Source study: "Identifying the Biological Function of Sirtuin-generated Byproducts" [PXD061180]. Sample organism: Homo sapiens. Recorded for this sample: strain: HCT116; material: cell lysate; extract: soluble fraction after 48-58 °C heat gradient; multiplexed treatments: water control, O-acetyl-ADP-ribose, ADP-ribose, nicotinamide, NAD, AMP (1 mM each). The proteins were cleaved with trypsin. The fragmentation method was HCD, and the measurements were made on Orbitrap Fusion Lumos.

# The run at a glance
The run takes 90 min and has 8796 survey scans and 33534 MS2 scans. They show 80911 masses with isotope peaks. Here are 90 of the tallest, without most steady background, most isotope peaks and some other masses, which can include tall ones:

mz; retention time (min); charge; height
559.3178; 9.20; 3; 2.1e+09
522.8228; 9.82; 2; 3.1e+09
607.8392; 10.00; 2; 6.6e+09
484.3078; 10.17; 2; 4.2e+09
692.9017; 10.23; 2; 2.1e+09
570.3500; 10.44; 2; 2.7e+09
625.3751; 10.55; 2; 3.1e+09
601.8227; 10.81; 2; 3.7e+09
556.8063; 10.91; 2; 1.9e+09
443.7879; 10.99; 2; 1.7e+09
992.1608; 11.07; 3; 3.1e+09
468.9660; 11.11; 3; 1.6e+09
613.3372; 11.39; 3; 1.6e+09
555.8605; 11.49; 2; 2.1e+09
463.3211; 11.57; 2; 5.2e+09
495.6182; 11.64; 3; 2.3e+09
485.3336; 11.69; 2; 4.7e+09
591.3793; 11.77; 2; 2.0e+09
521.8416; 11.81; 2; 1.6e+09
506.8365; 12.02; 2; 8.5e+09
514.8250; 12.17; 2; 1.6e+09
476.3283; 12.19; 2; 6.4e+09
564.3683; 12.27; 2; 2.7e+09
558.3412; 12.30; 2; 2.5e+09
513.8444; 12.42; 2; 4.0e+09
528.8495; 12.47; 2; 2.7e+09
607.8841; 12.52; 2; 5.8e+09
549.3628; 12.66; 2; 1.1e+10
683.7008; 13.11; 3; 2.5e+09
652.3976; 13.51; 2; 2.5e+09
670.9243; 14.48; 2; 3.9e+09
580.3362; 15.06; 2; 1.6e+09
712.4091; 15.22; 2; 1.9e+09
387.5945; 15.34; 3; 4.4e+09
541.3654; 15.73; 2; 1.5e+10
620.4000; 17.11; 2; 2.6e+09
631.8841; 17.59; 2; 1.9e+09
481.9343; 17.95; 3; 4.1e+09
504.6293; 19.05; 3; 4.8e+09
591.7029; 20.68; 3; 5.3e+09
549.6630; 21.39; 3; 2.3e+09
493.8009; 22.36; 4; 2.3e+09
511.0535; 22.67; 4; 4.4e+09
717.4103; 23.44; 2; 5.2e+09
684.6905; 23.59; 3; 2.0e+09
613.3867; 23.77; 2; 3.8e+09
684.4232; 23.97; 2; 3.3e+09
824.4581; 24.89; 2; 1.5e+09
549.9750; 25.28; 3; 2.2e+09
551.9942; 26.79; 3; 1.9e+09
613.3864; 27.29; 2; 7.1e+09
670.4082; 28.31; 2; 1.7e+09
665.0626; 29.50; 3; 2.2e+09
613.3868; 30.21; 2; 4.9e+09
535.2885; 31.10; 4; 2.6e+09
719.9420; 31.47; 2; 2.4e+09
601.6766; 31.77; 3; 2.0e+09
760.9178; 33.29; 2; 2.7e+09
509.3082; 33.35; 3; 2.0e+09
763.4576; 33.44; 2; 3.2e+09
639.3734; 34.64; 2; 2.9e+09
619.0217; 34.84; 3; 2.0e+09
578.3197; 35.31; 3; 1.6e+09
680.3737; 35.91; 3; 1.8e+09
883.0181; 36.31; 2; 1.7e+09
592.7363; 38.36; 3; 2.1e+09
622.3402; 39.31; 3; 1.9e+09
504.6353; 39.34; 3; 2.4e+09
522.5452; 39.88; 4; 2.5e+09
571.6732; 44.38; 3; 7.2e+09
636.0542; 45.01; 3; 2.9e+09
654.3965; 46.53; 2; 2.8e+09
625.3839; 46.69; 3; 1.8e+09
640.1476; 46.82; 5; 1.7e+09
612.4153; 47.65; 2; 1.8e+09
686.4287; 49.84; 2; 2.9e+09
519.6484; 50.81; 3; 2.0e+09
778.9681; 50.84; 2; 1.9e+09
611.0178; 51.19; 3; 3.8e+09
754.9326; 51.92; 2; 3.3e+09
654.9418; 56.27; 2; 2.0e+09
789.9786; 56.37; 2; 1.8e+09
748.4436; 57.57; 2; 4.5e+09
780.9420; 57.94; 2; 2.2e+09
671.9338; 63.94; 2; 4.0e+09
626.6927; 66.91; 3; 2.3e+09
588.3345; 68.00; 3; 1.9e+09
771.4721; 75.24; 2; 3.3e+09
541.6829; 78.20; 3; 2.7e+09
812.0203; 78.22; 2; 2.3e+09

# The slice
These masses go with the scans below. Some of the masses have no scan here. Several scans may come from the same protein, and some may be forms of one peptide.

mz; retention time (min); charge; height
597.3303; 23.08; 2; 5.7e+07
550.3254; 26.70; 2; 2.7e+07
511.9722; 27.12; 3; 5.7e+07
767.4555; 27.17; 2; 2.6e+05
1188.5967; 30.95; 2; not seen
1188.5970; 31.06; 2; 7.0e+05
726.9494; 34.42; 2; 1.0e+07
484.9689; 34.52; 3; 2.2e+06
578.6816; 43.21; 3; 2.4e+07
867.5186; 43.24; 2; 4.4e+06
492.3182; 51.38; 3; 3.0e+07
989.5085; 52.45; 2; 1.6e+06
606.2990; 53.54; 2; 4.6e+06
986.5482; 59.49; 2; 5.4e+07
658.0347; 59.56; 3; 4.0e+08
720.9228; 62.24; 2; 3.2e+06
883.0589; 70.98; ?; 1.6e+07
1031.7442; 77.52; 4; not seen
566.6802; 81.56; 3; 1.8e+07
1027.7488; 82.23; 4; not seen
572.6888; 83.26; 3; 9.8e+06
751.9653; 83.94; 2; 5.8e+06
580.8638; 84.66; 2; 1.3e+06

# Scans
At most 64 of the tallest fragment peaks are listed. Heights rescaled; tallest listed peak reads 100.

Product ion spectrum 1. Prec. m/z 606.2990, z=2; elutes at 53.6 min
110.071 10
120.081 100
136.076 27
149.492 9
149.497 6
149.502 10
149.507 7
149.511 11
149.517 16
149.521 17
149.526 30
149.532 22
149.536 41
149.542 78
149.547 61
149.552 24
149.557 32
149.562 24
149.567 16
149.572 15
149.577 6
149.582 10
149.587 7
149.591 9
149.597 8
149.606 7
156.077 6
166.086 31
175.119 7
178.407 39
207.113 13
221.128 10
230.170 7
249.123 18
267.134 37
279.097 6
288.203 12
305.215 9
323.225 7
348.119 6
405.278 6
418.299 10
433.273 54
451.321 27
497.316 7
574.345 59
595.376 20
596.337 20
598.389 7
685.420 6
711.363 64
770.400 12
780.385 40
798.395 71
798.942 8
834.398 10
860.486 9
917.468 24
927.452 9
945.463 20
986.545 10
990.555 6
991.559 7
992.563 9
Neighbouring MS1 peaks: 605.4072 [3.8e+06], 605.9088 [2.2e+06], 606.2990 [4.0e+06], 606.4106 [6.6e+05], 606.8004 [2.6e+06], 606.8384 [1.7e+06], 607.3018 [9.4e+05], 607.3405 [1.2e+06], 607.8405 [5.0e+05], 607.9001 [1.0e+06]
Annotated peaks: 120.081 F immonium; 136.076 Y immonium; 166.086 y1; 249.123 y2-H2O; 267.134 y2; 305.215 intact tag; 405.278 a1; 433.273 b1; 596.337 b2; 711.363 b3; 770.400 a4; 780.385 b4-H2O; 798.395 b4; 917.468 a5; 927.452 b5-H2O; 945.463 b5
First choice: (tmtpro)-QYDSFTF (confident)
Source protein: Transmembrane emp24 domain-containing protein 7 (TMED7, Q9Y3B3) (or a close relative)

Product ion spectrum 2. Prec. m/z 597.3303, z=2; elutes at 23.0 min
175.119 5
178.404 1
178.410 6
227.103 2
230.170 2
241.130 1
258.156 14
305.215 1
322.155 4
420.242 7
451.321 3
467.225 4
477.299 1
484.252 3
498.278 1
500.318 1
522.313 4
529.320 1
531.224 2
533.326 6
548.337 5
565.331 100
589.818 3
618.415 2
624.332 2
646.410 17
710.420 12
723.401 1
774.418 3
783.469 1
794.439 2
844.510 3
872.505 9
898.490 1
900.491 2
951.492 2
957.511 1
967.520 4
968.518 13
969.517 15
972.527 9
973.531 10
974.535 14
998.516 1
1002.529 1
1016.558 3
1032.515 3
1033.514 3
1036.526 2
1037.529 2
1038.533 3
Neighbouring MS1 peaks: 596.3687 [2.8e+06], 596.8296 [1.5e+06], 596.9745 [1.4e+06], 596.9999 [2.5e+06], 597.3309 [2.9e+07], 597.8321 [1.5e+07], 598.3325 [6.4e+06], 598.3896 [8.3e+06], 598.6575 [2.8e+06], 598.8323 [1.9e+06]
Annotated peaks: 175.119 y1; 258.156 y2-CH4SO; 305.215 intact tag; 322.155 y2; 420.242 b1; 484.252 y4-CH4SO; 531.224 y4-NH3; 533.326 b2; 565.331 precursor-CH4SO²⁺; 618.415 a3; 646.410 b3; 710.420 y6-CH4SO; 774.418 y6; 844.510 a5; 872.505 b5
First choice: (tmtpro)-DLLPEM(ox)R (confident)
Source protein: Ribonuclease T2 (RNASET2, O00584)

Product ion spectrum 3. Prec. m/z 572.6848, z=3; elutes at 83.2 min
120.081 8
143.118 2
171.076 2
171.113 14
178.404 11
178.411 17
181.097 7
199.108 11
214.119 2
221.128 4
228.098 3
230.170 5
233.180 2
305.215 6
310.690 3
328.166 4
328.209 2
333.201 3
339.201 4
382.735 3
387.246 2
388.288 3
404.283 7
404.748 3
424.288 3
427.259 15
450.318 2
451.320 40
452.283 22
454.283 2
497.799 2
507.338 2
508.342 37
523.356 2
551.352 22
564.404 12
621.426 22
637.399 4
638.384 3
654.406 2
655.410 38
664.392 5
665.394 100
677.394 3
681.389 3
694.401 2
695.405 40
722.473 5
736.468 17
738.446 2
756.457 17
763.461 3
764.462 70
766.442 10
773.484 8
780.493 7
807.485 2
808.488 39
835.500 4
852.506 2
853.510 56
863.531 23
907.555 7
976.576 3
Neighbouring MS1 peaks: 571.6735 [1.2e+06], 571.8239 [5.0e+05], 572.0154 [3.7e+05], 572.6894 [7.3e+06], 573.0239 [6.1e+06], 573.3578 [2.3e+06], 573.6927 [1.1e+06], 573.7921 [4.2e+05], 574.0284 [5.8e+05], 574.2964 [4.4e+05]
Annotated peaks: 120.081 F immonium; 171.113 int PT-CO; 181.097 int PT-H2O; 199.108 int PT; 214.119 int VN; 305.215 intact tag; 328.209 y3²⁺; 424.288 a1; 427.259 y5²⁺; 451.320 y1; 452.283 b1; 508.342 y2; 523.356 a2; 551.352 b2; 637.399 a3; 638.384 y3-NH3; 655.410 y3; 665.394 b3; 736.468 a4; 738.446 y4-H2O; 756.457 y4; 764.462 b4; 835.500 y5-H2O; 853.510 y5; 863.531 b5
First choice: (tmtpro)-FVNVVPTFGK(tmtpro) (confident)
Source protein: Ubiquitin-like FUBI-ribosomal protein eS30 fusion protein (FAU, P62861)

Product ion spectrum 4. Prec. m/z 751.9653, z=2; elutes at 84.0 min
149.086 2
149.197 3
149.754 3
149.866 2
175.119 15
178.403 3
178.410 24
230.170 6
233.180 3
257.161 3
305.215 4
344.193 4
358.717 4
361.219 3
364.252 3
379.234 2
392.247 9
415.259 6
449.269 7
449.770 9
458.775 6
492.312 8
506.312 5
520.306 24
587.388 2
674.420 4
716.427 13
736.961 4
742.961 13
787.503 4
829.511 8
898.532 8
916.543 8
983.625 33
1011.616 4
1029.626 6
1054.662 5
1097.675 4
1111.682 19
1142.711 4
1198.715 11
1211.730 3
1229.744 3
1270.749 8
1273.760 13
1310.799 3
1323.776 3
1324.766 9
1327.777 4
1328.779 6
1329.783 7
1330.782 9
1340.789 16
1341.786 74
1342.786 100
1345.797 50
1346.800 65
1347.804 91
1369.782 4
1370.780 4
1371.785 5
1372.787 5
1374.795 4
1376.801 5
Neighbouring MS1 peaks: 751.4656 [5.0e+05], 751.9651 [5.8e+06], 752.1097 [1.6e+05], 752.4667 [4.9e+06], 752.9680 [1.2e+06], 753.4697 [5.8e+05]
Annotated peaks: 175.119 y1; 257.161 y2-NH3; 305.215 intact tag; 344.193 y3-NH3; 361.219 y3; 364.252 a1; 392.247 b1; 449.269 b2; 492.312 y9²⁺; 520.306 b3; 587.388 y5; 674.420 y6; 716.427 b5; 742.961 precursor-H2O²⁺; 787.503 y7; 829.511 b6; 898.532 b7-H2O; 916.543 b7; 983.625 y9; 1011.616 b8-H2O; 1029.626 b8; 1054.662 y10; 1111.682 y11; 1142.711 b9; 1211.730 b10-H2O; 1229.744 b10; 1310.799 b11-H2O
First choice: (tmtpro)-SGAPVLSLLSVR (confident)
Source protein: Proteasomal ATPase-associated factor 1 (PAAF1, Q9BRP4)

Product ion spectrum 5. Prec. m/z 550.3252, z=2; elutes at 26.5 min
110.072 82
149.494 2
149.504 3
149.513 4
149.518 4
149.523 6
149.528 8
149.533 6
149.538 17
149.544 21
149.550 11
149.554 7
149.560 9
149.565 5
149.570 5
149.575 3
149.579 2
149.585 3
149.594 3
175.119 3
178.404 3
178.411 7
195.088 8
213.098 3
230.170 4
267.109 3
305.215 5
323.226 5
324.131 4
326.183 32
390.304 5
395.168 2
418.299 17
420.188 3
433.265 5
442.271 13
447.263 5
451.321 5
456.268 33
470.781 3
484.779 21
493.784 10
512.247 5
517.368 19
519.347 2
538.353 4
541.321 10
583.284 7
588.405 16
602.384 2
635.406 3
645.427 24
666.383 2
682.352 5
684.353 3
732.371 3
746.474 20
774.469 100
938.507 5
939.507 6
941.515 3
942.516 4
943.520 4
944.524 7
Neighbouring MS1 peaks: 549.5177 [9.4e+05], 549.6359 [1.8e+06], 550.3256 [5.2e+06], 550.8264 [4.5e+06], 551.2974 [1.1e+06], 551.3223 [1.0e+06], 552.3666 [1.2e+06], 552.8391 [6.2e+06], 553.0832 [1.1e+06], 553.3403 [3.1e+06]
Annotated peaks: 110.072 H immonium; 195.088 int HG; 267.109 int EH; 305.215 intact tag; 324.131 int GEH; 326.183 y3; 390.304 a1; 395.168 int AGEH; 418.299 b1; 447.263 b6-H2O²⁺; 456.268 b6²⁺; 484.779 b7²⁺; 512.247 y5; 517.368 b2; 541.321 precursor-H2O²⁺; 583.284 y6; 588.405 b3; 645.427 b4; 682.352 y7; 746.474 a5; 774.469 b5
First choice: (tmtpro)-LVAGEHGL (confident)
Source protein: Nardilysin (NRDC, O43847)

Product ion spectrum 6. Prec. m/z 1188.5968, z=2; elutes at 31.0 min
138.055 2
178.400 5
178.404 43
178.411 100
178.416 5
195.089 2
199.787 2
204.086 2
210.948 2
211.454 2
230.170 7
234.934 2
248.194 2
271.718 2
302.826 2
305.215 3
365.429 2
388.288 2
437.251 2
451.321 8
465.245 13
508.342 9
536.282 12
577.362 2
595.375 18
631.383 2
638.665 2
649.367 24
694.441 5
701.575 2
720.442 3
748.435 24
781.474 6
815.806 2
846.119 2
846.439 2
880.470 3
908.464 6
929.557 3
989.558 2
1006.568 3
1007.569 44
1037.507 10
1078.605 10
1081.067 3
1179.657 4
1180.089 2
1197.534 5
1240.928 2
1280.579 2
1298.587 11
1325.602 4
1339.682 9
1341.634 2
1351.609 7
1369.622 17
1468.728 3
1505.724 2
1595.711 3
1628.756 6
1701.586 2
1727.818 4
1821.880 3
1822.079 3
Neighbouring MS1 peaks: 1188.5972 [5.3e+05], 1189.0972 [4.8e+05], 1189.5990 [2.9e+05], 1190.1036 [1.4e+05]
Annotated peaks: 305.215 intact tag; 437.251 a1; 451.321 y1; 465.245 b1; 508.342 y2; 536.282 b2; 577.362 y3-H2O; 595.375 y3; 649.367 b3; 694.441 y4; 720.442 a4; 748.435 b4; 781.474 y5; 880.470 a5; 908.464 b5; 989.558 y7-H2O; 1007.569 y7; 1037.507 b6; 1078.605 y8; 1179.657 y9; 1180.089 precursor-NH3²⁺; 1197.534 b7; 1280.579 b8-H2O; 1298.587 b8; 1339.682 y10; 1341.634 a9; 1351.609 b9-H2O; 1369.622 b9; 1468.728 y11; 1595.711 b11; 1628.756 y12; 1727.818 y13
First choice: (tmtpro)-C(cam)ALVC(cam)EC(cam)TAPESVSGK(tmtpro) (confident)
Source protein: Inositol polyphosphate 4-phosphatase type II (INPP4B, O15327)

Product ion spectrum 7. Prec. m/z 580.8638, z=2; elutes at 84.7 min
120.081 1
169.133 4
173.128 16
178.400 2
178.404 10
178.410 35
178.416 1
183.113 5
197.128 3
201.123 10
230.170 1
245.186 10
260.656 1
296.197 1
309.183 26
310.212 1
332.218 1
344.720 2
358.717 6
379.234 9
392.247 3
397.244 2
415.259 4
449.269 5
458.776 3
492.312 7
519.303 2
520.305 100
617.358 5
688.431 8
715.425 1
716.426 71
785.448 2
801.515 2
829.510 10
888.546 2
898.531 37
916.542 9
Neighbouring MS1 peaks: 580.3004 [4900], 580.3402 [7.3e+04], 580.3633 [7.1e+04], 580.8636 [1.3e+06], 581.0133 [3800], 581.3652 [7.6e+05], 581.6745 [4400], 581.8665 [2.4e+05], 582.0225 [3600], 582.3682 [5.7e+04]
Compared with scan 4, the neutral mass is about 342.20 Da lighter. Shared peaks include that scan's b1, b2, b3, b5, b6 and b7. Shifted by that mass: that scan's y5 to 245.186 (y2 here), y6 to 332.218 (y3 here).
Annotated peaks: 169.133 int PV-CO; 173.128 int LS-CO; 183.113 int LS-H2O; 197.128 int PV; 201.123 int LS; 245.186 y2; 310.212 int PVL; 332.218 y3; 392.247 b1; 397.244 int PVLS; 449.269 b2; 492.312 a3; 520.305 b3; 617.358 b4; 688.431 a5; 716.426 b5; 801.515 a6; 829.510 b6; 888.546 a7; 898.531 b7-H2O; 916.542 b7
First choice: (tmtpro)-SGAPVLSLL (confident)
Source protein: Proteasomal ATPase-associated factor 1 (PAAF1, Q9BRP4)

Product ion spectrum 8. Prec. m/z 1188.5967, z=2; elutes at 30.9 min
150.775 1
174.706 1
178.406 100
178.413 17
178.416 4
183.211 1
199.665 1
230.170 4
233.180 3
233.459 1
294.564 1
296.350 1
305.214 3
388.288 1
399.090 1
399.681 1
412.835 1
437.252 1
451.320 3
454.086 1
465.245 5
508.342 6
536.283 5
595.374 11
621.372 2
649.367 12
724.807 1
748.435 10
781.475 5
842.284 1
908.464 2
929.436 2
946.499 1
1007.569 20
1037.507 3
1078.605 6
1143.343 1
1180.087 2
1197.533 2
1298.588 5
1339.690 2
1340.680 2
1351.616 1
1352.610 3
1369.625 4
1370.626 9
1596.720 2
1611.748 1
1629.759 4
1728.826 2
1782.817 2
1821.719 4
The same precursor as scan 6 and at about the same time. Recurring here: that scan's b9, y1, y2, y3, y5, y7, y8 and y10.
Annotated peaks: 305.214 intact tag; 437.252 a1; 451.320 y1; 465.245 b1; 508.342 y2; 536.283 b2; 595.374 y3; 621.372 a3; 649.367 b3; 748.435 b4; 781.475 y5; 908.464 b5; 1007.569 y7; 1037.507 b6; 1078.605 y8; 1180.087 precursor-NH3²⁺; 1197.533 b7; 1298.588 b8; 1339.690 y10; 1351.616 b9-H2O; 1369.625 b9
First choice: (tmtpro)-C(cam)ALVC(cam)EC(cam)TAPESVSGK(tmtpro) (confident)
Source protein: Inositol polyphosphate 4-phosphatase type II (INPP4B, O15327)

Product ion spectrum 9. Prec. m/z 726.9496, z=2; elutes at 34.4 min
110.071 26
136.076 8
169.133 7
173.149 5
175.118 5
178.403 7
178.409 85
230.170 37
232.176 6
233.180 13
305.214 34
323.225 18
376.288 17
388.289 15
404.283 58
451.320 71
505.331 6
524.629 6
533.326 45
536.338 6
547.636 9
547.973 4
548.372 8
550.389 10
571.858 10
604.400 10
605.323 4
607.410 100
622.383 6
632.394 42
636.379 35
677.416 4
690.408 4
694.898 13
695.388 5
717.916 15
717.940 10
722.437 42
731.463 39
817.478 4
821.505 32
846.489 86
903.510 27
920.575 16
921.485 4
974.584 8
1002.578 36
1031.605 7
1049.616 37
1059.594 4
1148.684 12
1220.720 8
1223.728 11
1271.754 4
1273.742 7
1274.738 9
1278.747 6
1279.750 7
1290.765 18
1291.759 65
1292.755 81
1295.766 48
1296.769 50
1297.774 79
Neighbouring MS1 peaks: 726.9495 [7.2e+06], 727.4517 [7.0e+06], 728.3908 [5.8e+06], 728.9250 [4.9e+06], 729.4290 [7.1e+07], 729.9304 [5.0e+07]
Annotated peaks: 305.214 intact tag; 376.288 a1; 404.283 b1; 451.320 y1; 505.331 a2; 533.326 b2; 550.389 y2; 604.400 a3; 607.410 y3; 632.394 b3; 717.940 precursor-H2O²⁺; 722.437 y4; 731.463 b4; 821.505 y5; 846.489 b5; 903.510 b6; 920.575 y6; 974.584 a7; 1002.578 b7; 1031.605 y7-H2O; 1049.616 y7
First choice: (tmtpro)-VEVVDGVK(tmtpro) (confident)
Source protein: Cell surface hyaluronidase CEMIP2 (CEMIP2, Q9UHN6)

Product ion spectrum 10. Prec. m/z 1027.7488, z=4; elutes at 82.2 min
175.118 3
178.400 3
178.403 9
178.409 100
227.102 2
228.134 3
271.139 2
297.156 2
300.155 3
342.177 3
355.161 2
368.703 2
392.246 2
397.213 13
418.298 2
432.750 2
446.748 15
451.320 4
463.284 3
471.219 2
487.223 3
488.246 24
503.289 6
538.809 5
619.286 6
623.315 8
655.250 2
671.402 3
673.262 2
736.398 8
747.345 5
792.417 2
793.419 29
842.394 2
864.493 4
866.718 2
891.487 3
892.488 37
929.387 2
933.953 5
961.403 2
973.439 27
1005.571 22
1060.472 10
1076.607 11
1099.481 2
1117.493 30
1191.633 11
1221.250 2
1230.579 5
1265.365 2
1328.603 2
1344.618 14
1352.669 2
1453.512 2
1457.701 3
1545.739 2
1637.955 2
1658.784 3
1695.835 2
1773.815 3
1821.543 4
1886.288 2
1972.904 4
Annotated peaks: 175.118 y1; 227.102 int PE; 228.134 int IN; 271.139 int NGV; 300.155 int LAD; 342.177 int NGVA; 355.161 int PEQ; 392.246 b1; 463.284 b2; 471.219 y4-NH3; 487.223 y8²⁺; 488.246 y4; 619.286 y5; 623.315 b3; 736.398 b4; 747.345 y6; 793.419 b5; 864.493 a6; 892.488 b6; 973.439 y8; 1005.571 b7; 1060.472 y9; 1076.607 b8; 1099.481 y10-H2O; 1117.493 y10; 1191.633 b9; 1230.579 y11; 1344.618 y12; 1457.701 y13; 1658.784 y15; 1695.835 b14; 1773.815 y16; 1972.904 y19
First choice: (tmtpro)-SAC(cam)LGVLADC(cam)GSSINGVAVGAADNSINLGSPEQMPSER (confident)
Source protein: Proteasomal ATPase-associated factor 1 (PAAF1, Q9BRP4)

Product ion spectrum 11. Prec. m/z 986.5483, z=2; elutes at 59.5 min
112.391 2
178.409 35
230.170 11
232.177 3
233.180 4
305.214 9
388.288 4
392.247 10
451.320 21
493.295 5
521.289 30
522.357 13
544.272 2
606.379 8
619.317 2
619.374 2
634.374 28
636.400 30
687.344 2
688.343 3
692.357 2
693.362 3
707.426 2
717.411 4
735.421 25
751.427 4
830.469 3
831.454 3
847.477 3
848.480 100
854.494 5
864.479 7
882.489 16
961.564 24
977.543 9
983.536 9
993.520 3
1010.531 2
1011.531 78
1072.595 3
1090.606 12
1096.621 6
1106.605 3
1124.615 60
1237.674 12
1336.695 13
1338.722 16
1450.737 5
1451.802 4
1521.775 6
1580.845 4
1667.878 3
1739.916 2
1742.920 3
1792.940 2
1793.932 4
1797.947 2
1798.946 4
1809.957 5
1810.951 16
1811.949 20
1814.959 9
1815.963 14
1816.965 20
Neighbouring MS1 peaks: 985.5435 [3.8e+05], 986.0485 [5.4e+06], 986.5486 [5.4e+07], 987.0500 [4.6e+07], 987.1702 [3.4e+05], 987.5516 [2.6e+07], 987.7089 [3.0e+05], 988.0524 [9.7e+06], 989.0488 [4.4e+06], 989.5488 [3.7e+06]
Annotated peaks: 305.214 intact tag; 392.247 b1; 451.320 y1; 493.295 a2; 521.289 b2; 522.357 y2; 606.379 a3; 619.374 y3-NH3; 634.374 b3; 636.400 y3; 707.426 a4; 717.411 b4-H2O; 735.421 b4; 751.427 y4; 830.469 y5-H2O; 831.454 y5-NH3; 848.480 y5; 854.494 a5; 864.479 b5-H2O; 882.489 b5; 961.564 y6; 977.543 precursor-H2O²⁺; 983.536 a6; 993.520 b6-H2O; 1011.531 b6; 1072.595 y7-H2O; 1090.606 y7; 1096.621 a7; 1106.605 b7-H2O; 1124.615 b7; 1237.674 y8; 1336.695 b9; 1338.722 y9; 1450.737 b10; 1451.802 y10; 1521.775 b11; 1580.845 y11
First choice: (tmtpro)-SEITFELPDNAK(tmtpro) (confident)
Source protein: Transmembrane emp24 domain-containing protein 7 (TMED7, Q9Y3B3) (or a close relative)

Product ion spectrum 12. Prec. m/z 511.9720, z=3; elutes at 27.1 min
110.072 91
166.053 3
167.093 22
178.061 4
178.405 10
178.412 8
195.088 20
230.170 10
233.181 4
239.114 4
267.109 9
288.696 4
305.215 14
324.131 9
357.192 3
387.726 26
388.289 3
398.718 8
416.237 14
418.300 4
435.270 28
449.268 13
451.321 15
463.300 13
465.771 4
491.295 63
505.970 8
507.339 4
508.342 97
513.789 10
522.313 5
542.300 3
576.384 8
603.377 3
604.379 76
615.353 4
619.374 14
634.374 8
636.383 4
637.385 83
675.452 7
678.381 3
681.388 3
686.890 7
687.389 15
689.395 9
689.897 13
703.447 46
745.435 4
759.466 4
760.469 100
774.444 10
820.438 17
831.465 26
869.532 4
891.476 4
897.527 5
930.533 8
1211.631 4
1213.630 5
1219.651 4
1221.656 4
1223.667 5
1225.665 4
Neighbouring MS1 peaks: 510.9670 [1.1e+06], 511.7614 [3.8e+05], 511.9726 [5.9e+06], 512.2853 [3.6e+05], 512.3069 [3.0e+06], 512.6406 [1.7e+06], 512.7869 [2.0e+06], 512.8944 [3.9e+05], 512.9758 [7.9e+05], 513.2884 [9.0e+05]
Annotated peaks: 110.072 H immonium; 167.093 int GH-CO; 195.088 int GH; 239.114 int HE-CO; 267.109 int HE; 305.215 intact tag; 324.131 int GHE; 387.726 y4²⁺; 416.237 y5²⁺; 449.268 b5²⁺; 451.321 y1; 463.300 a1; 465.771 y6²⁺; 491.295 b1; 505.970 precursor-H2O³⁺; 508.342 y2; 513.789 b6²⁺; 522.313 y7²⁺; 542.300 b7²⁺; 576.384 a2; 604.379 b2; 619.374 y3-H2O; 637.385 y3; 675.452 a3; 703.447 b3; 760.469 b4; 774.444 y4; 831.465 y5; 869.532 a5; 897.527 b5; 930.533 y6
First choice: (tmtpro)-WLVGHEGK(tmtpro) (confident)
Source protein: Nardilysin (NRDC, O43847)

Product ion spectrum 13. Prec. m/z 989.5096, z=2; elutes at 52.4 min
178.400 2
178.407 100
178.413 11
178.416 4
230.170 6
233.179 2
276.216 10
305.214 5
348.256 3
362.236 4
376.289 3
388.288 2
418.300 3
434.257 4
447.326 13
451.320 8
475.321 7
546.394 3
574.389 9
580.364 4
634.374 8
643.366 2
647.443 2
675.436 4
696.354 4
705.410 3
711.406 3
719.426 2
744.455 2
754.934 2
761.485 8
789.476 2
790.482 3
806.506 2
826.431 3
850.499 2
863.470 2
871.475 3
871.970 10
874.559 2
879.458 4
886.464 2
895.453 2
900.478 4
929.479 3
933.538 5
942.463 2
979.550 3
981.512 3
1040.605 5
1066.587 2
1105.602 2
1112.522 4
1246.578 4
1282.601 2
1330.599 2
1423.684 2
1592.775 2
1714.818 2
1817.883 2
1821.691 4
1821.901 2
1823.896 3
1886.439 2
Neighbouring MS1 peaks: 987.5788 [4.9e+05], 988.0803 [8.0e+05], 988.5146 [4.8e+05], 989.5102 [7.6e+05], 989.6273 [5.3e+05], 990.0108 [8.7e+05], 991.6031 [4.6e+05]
Annotated peaks: -
First choice: unknown

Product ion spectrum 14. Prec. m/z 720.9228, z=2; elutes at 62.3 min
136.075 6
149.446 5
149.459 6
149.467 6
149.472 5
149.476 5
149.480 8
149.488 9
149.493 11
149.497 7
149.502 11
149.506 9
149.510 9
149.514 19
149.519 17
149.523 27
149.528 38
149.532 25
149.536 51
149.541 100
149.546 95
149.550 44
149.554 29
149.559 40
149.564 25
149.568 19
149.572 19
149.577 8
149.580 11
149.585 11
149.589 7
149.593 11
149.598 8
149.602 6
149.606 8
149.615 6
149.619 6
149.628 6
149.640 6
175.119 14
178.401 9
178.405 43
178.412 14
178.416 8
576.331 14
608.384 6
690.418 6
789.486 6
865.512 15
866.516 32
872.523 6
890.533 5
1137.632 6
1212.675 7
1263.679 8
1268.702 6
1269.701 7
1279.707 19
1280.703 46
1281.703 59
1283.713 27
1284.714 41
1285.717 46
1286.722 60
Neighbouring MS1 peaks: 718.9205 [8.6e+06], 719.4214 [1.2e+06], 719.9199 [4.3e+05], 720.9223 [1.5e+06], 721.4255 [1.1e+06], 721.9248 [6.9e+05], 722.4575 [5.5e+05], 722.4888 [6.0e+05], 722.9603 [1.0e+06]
Annotated peaks: -
First choice: not identified

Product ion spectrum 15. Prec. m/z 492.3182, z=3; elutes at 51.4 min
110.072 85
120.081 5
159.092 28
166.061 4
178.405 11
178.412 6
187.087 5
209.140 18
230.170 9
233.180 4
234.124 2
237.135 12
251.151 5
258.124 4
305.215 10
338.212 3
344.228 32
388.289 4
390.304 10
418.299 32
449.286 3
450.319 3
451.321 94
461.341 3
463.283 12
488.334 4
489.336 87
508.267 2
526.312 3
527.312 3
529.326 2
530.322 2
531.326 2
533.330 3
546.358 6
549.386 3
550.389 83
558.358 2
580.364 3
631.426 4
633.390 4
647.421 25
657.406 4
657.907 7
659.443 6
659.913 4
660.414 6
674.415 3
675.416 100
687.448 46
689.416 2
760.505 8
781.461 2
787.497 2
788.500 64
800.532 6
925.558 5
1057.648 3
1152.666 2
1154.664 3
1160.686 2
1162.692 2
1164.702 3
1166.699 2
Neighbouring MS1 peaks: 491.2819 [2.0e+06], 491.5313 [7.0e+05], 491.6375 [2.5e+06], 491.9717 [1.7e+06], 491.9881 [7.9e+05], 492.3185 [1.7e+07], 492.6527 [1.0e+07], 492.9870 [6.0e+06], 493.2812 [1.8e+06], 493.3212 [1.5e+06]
Annotated peaks: 110.072 H immonium; 159.092 W immonium; 209.140 int HV-CO; 237.135 int HV; 251.151 int IH; 258.124 int AW; 305.215 intact tag; 344.228 y3²⁺; 390.304 a1; 418.299 b1; 451.321 y1; 461.341 a2; 463.283 b5²⁺; 489.336 b2; 508.267 int AWIH; 529.326 y6²⁺; 550.389 y2; 647.421 a3; 657.406 b3-H2O; 675.416 b3; 687.448 y3; 760.505 a4; 788.500 b4; 800.532 y4; 925.558 b5; 1057.648 y6
First choice: (tmtpro)-IAWIHVK(tmtpro) (confident)
Source protein: V-type proton ATPase subunit C 1 (ATP6V1C1, P21283)

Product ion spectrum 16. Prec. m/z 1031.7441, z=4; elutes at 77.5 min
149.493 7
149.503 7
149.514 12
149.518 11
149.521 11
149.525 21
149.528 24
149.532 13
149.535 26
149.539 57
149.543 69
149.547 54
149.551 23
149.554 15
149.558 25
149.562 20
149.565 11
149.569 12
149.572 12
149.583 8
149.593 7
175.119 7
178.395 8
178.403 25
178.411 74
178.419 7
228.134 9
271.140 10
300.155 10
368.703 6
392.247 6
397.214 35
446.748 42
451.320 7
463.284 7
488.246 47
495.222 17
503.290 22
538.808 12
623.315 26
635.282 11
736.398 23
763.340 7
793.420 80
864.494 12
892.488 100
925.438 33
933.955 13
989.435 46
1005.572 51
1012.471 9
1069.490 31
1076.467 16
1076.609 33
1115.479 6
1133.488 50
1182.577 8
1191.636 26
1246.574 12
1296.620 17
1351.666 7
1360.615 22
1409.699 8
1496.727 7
Relative to scan 10, this peptide measures about 15.98 Da heavier. Recurring here: scan 10's b4, b5, b6, b7, b8, b9, y1 and y4. Shifted by that mass, divided by the ion's charge: that scan's y5 to 635.282, y6 to 763.340, y8 to 989.435, y8²⁺ to 495.222, y9 to 1076.467.
Annotated peaks: 175.119 y1; 228.134 int IN; 271.140 int NGV; 300.155 int LAD; 392.247 b1; 463.284 b2; 488.246 y4; 495.222 y8²⁺; 623.315 b3; 635.282 y5; 736.398 b4; 763.340 y6; 793.420 b5; 864.494 a6; 892.488 b6; 925.438 y8-CH4SO; 989.435 y8; 1005.572 b7; 1012.471 y9-CH4SO; 1069.490 y10-CH4SO; 1076.467 y9; 1076.609 b8; 1115.479 y10-H2O; 1133.488 y10; 1182.577 y11-CH4SO; 1191.636 b9; 1246.574 y11; 1296.620 y12-CH4SO; 1351.666 b10; 1360.615 y12; 1409.699 y13-CH4SO; 1496.727 y14-CH4SO
First choice: (tmtpro)-SAC(cam)LGVLADC(cam)GSSINGVAVGAADNSINLGSPEQM(ox)PSER (confident)
Source protein: Proteasomal ATPase-associated factor 1 (PAAF1, Q9BRP4)

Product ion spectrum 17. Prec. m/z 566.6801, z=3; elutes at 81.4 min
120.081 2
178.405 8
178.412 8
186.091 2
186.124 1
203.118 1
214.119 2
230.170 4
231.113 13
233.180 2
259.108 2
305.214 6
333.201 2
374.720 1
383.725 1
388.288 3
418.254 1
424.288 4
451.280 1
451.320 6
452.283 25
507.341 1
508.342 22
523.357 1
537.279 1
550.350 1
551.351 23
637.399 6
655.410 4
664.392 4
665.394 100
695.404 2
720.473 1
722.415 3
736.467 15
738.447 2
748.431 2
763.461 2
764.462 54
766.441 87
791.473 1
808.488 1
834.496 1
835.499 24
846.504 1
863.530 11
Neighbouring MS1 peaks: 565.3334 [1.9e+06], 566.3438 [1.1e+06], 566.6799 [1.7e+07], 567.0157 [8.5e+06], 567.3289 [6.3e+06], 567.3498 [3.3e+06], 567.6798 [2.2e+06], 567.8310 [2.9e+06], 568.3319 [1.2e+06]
Against scan 3, the neutral mass is about 18.01 Da lighter. Shared peaks include scan 3's b1, b2, b3, b4, b5, y1, y2 and y3. Moved by the same mass, divided by the ion's charge: that scan's y4 to 738.447, y5 to 835.499, y5²⁺ to 418.254.
Annotated peaks: 120.081 F immonium; 186.124 int VN-CO; 203.118 int T(-h2o)F-CO; 214.119 int VN; 231.113 int T(-h2o)F; 305.214 intact tag; 418.254 y5²⁺; 424.288 a1; 451.320 y1; 452.283 b1; 508.342 y2; 523.357 a2; 551.351 b2; 637.399 a3; 655.410 y3; 665.394 b3; 736.467 a4; 738.447 y4; 764.462 b4; 835.499 y5; 846.504 b5-NH3; 863.530 b5
First choice: (tmtpro)-FVNVVPT(-h2o)FGK(tmtpro) (probable)
Source protein: Ubiquitin-like FUBI-ribosomal protein eS30 fusion protein (FAU, P62861)

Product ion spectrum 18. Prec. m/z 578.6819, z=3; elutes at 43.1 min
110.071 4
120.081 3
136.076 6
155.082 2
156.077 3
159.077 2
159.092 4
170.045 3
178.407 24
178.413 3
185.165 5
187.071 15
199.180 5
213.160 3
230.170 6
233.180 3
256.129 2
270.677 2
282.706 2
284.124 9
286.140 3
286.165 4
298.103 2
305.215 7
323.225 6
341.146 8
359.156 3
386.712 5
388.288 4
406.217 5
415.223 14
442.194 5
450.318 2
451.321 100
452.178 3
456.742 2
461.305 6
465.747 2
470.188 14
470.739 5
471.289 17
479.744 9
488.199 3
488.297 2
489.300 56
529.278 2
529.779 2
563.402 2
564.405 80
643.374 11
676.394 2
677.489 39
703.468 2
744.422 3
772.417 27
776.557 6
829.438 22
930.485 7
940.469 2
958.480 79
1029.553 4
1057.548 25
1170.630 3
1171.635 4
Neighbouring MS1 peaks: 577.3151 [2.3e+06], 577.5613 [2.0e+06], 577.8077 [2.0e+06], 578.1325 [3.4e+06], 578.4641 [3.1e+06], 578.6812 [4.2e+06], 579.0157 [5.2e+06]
Annotated peaks: 155.082 int PG; 159.077 int GE-CO; 185.165 int VL-CO; 187.071 int GE; 213.160 int VL; 282.706 y2²⁺; 284.124 int PGE; 286.140 int GEV; 305.215 intact tag; 341.146 int PGEG; 451.321 y1; 461.305 a2; 470.188 int PGEGE; 471.289 b2-H2O; 489.300 b2; 564.405 y2; 643.374 b4; 677.489 y3; 744.422 a5; 772.417 b5; 776.557 y4; 829.438 b6; 930.485 a7; 940.469 b7-H2O; 958.480 b7; 1029.553 a8; 1057.548 b8; 1170.630 b9; 1171.635 b9 iso1
First choice: (tmtpro)-PSPGEGEVLLK(tmtpro) (confident)
Source protein: Quinone oxidoreductase PIG3 (TP53I3, Q53FA7)

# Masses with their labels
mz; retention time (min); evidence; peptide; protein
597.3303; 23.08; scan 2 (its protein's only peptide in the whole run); (tmtpro)-DLLPEM(ox)R; RNASET2 (rests on one peptide)
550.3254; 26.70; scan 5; (tmtpro)-LVAGEHGL; NRDC
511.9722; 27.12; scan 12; (tmtpro)-WLVGHEGK(tmtpro); NRDC
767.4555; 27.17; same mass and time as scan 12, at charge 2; (tmtpro)-WLVGHEGK(tmtpro); NRDC
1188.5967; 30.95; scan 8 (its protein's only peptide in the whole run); (tmtpro)-C(cam)ALVC(cam)EC(cam)TAPESVSGK(tmtpro); INPP4B (rests on one peptide)
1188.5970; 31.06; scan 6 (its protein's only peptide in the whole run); (tmtpro)-C(cam)ALVC(cam)EC(cam)TAPESVSGK(tmtpro); INPP4B (rests on one peptide)
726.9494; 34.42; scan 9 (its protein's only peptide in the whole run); (tmtpro)-VEVVDGVK(tmtpro); CEMIP2 (rests on one peptide)
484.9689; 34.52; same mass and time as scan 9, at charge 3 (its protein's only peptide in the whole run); (tmtpro)-VEVVDGVK(tmtpro); CEMIP2 (rests on one peptide)
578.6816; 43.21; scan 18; (tmtpro)-PSPGEGEVLLK(tmtpro); TP53I3
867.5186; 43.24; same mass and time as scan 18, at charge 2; (tmtpro)-PSPGEGEVLLK(tmtpro); TP53I3
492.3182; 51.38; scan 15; (tmtpro)-IAWIHVK(tmtpro); ATP6V1C1
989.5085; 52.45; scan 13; unknown; -
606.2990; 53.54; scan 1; (tmtpro)-QYDSFTF; TMED7 (or a close relative)
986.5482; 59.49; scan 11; (tmtpro)-SEITFELPDNAK(tmtpro); TMED7 (or a close relative)
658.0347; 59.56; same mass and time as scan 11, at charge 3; (tmtpro)-SEITFELPDNAK(tmtpro); TMED7 (or a close relative)
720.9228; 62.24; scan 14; unknown; -
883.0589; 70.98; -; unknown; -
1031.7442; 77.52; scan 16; (tmtpro)-SAC(cam)LGVLADC(cam)GSSINGVAVGAADNSINLGSPEQM(ox)PSER; PAAF1
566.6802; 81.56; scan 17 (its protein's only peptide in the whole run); (tmtpro)-FVNVVPT(-h2o)FGK(tmtpro); FAU (rests on one peptide)
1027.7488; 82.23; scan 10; (tmtpro)-SAC(cam)LGVLADC(cam)GSSINGVAVGAADNSINLGSPEQMPSER; PAAF1
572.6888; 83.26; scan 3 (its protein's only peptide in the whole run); (tmtpro)-FVNVVPTFGK(tmtpro); FAU (rests on one peptide)
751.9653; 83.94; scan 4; (tmtpro)-SGAPVLSLLSVR; PAAF1
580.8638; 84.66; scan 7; (tmtpro)-SGAPVLSLL; PAAF1

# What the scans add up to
- Scans 1 and 11: 2 peptides of Transmembrane emp24 domain-containing protein 7 (TMED7, Q9Y3B3). These scans cover residues 35-46 and 92-98 of its 224 residues. Each could also come from a close relative.
- Scans 4, 7, 10 and 16: 3 peptides of Proteasomal ATPase-associated factor 1 (PAAF1, Q9BRP4). These scans cover residues 208-245 and 321-332 of its 392 residues.
- Scans 5 and 12: 2 peptides of Nardilysin (NRDC, O43847). These scans cover residues 463-470 and 752-759 of its 1151 residues.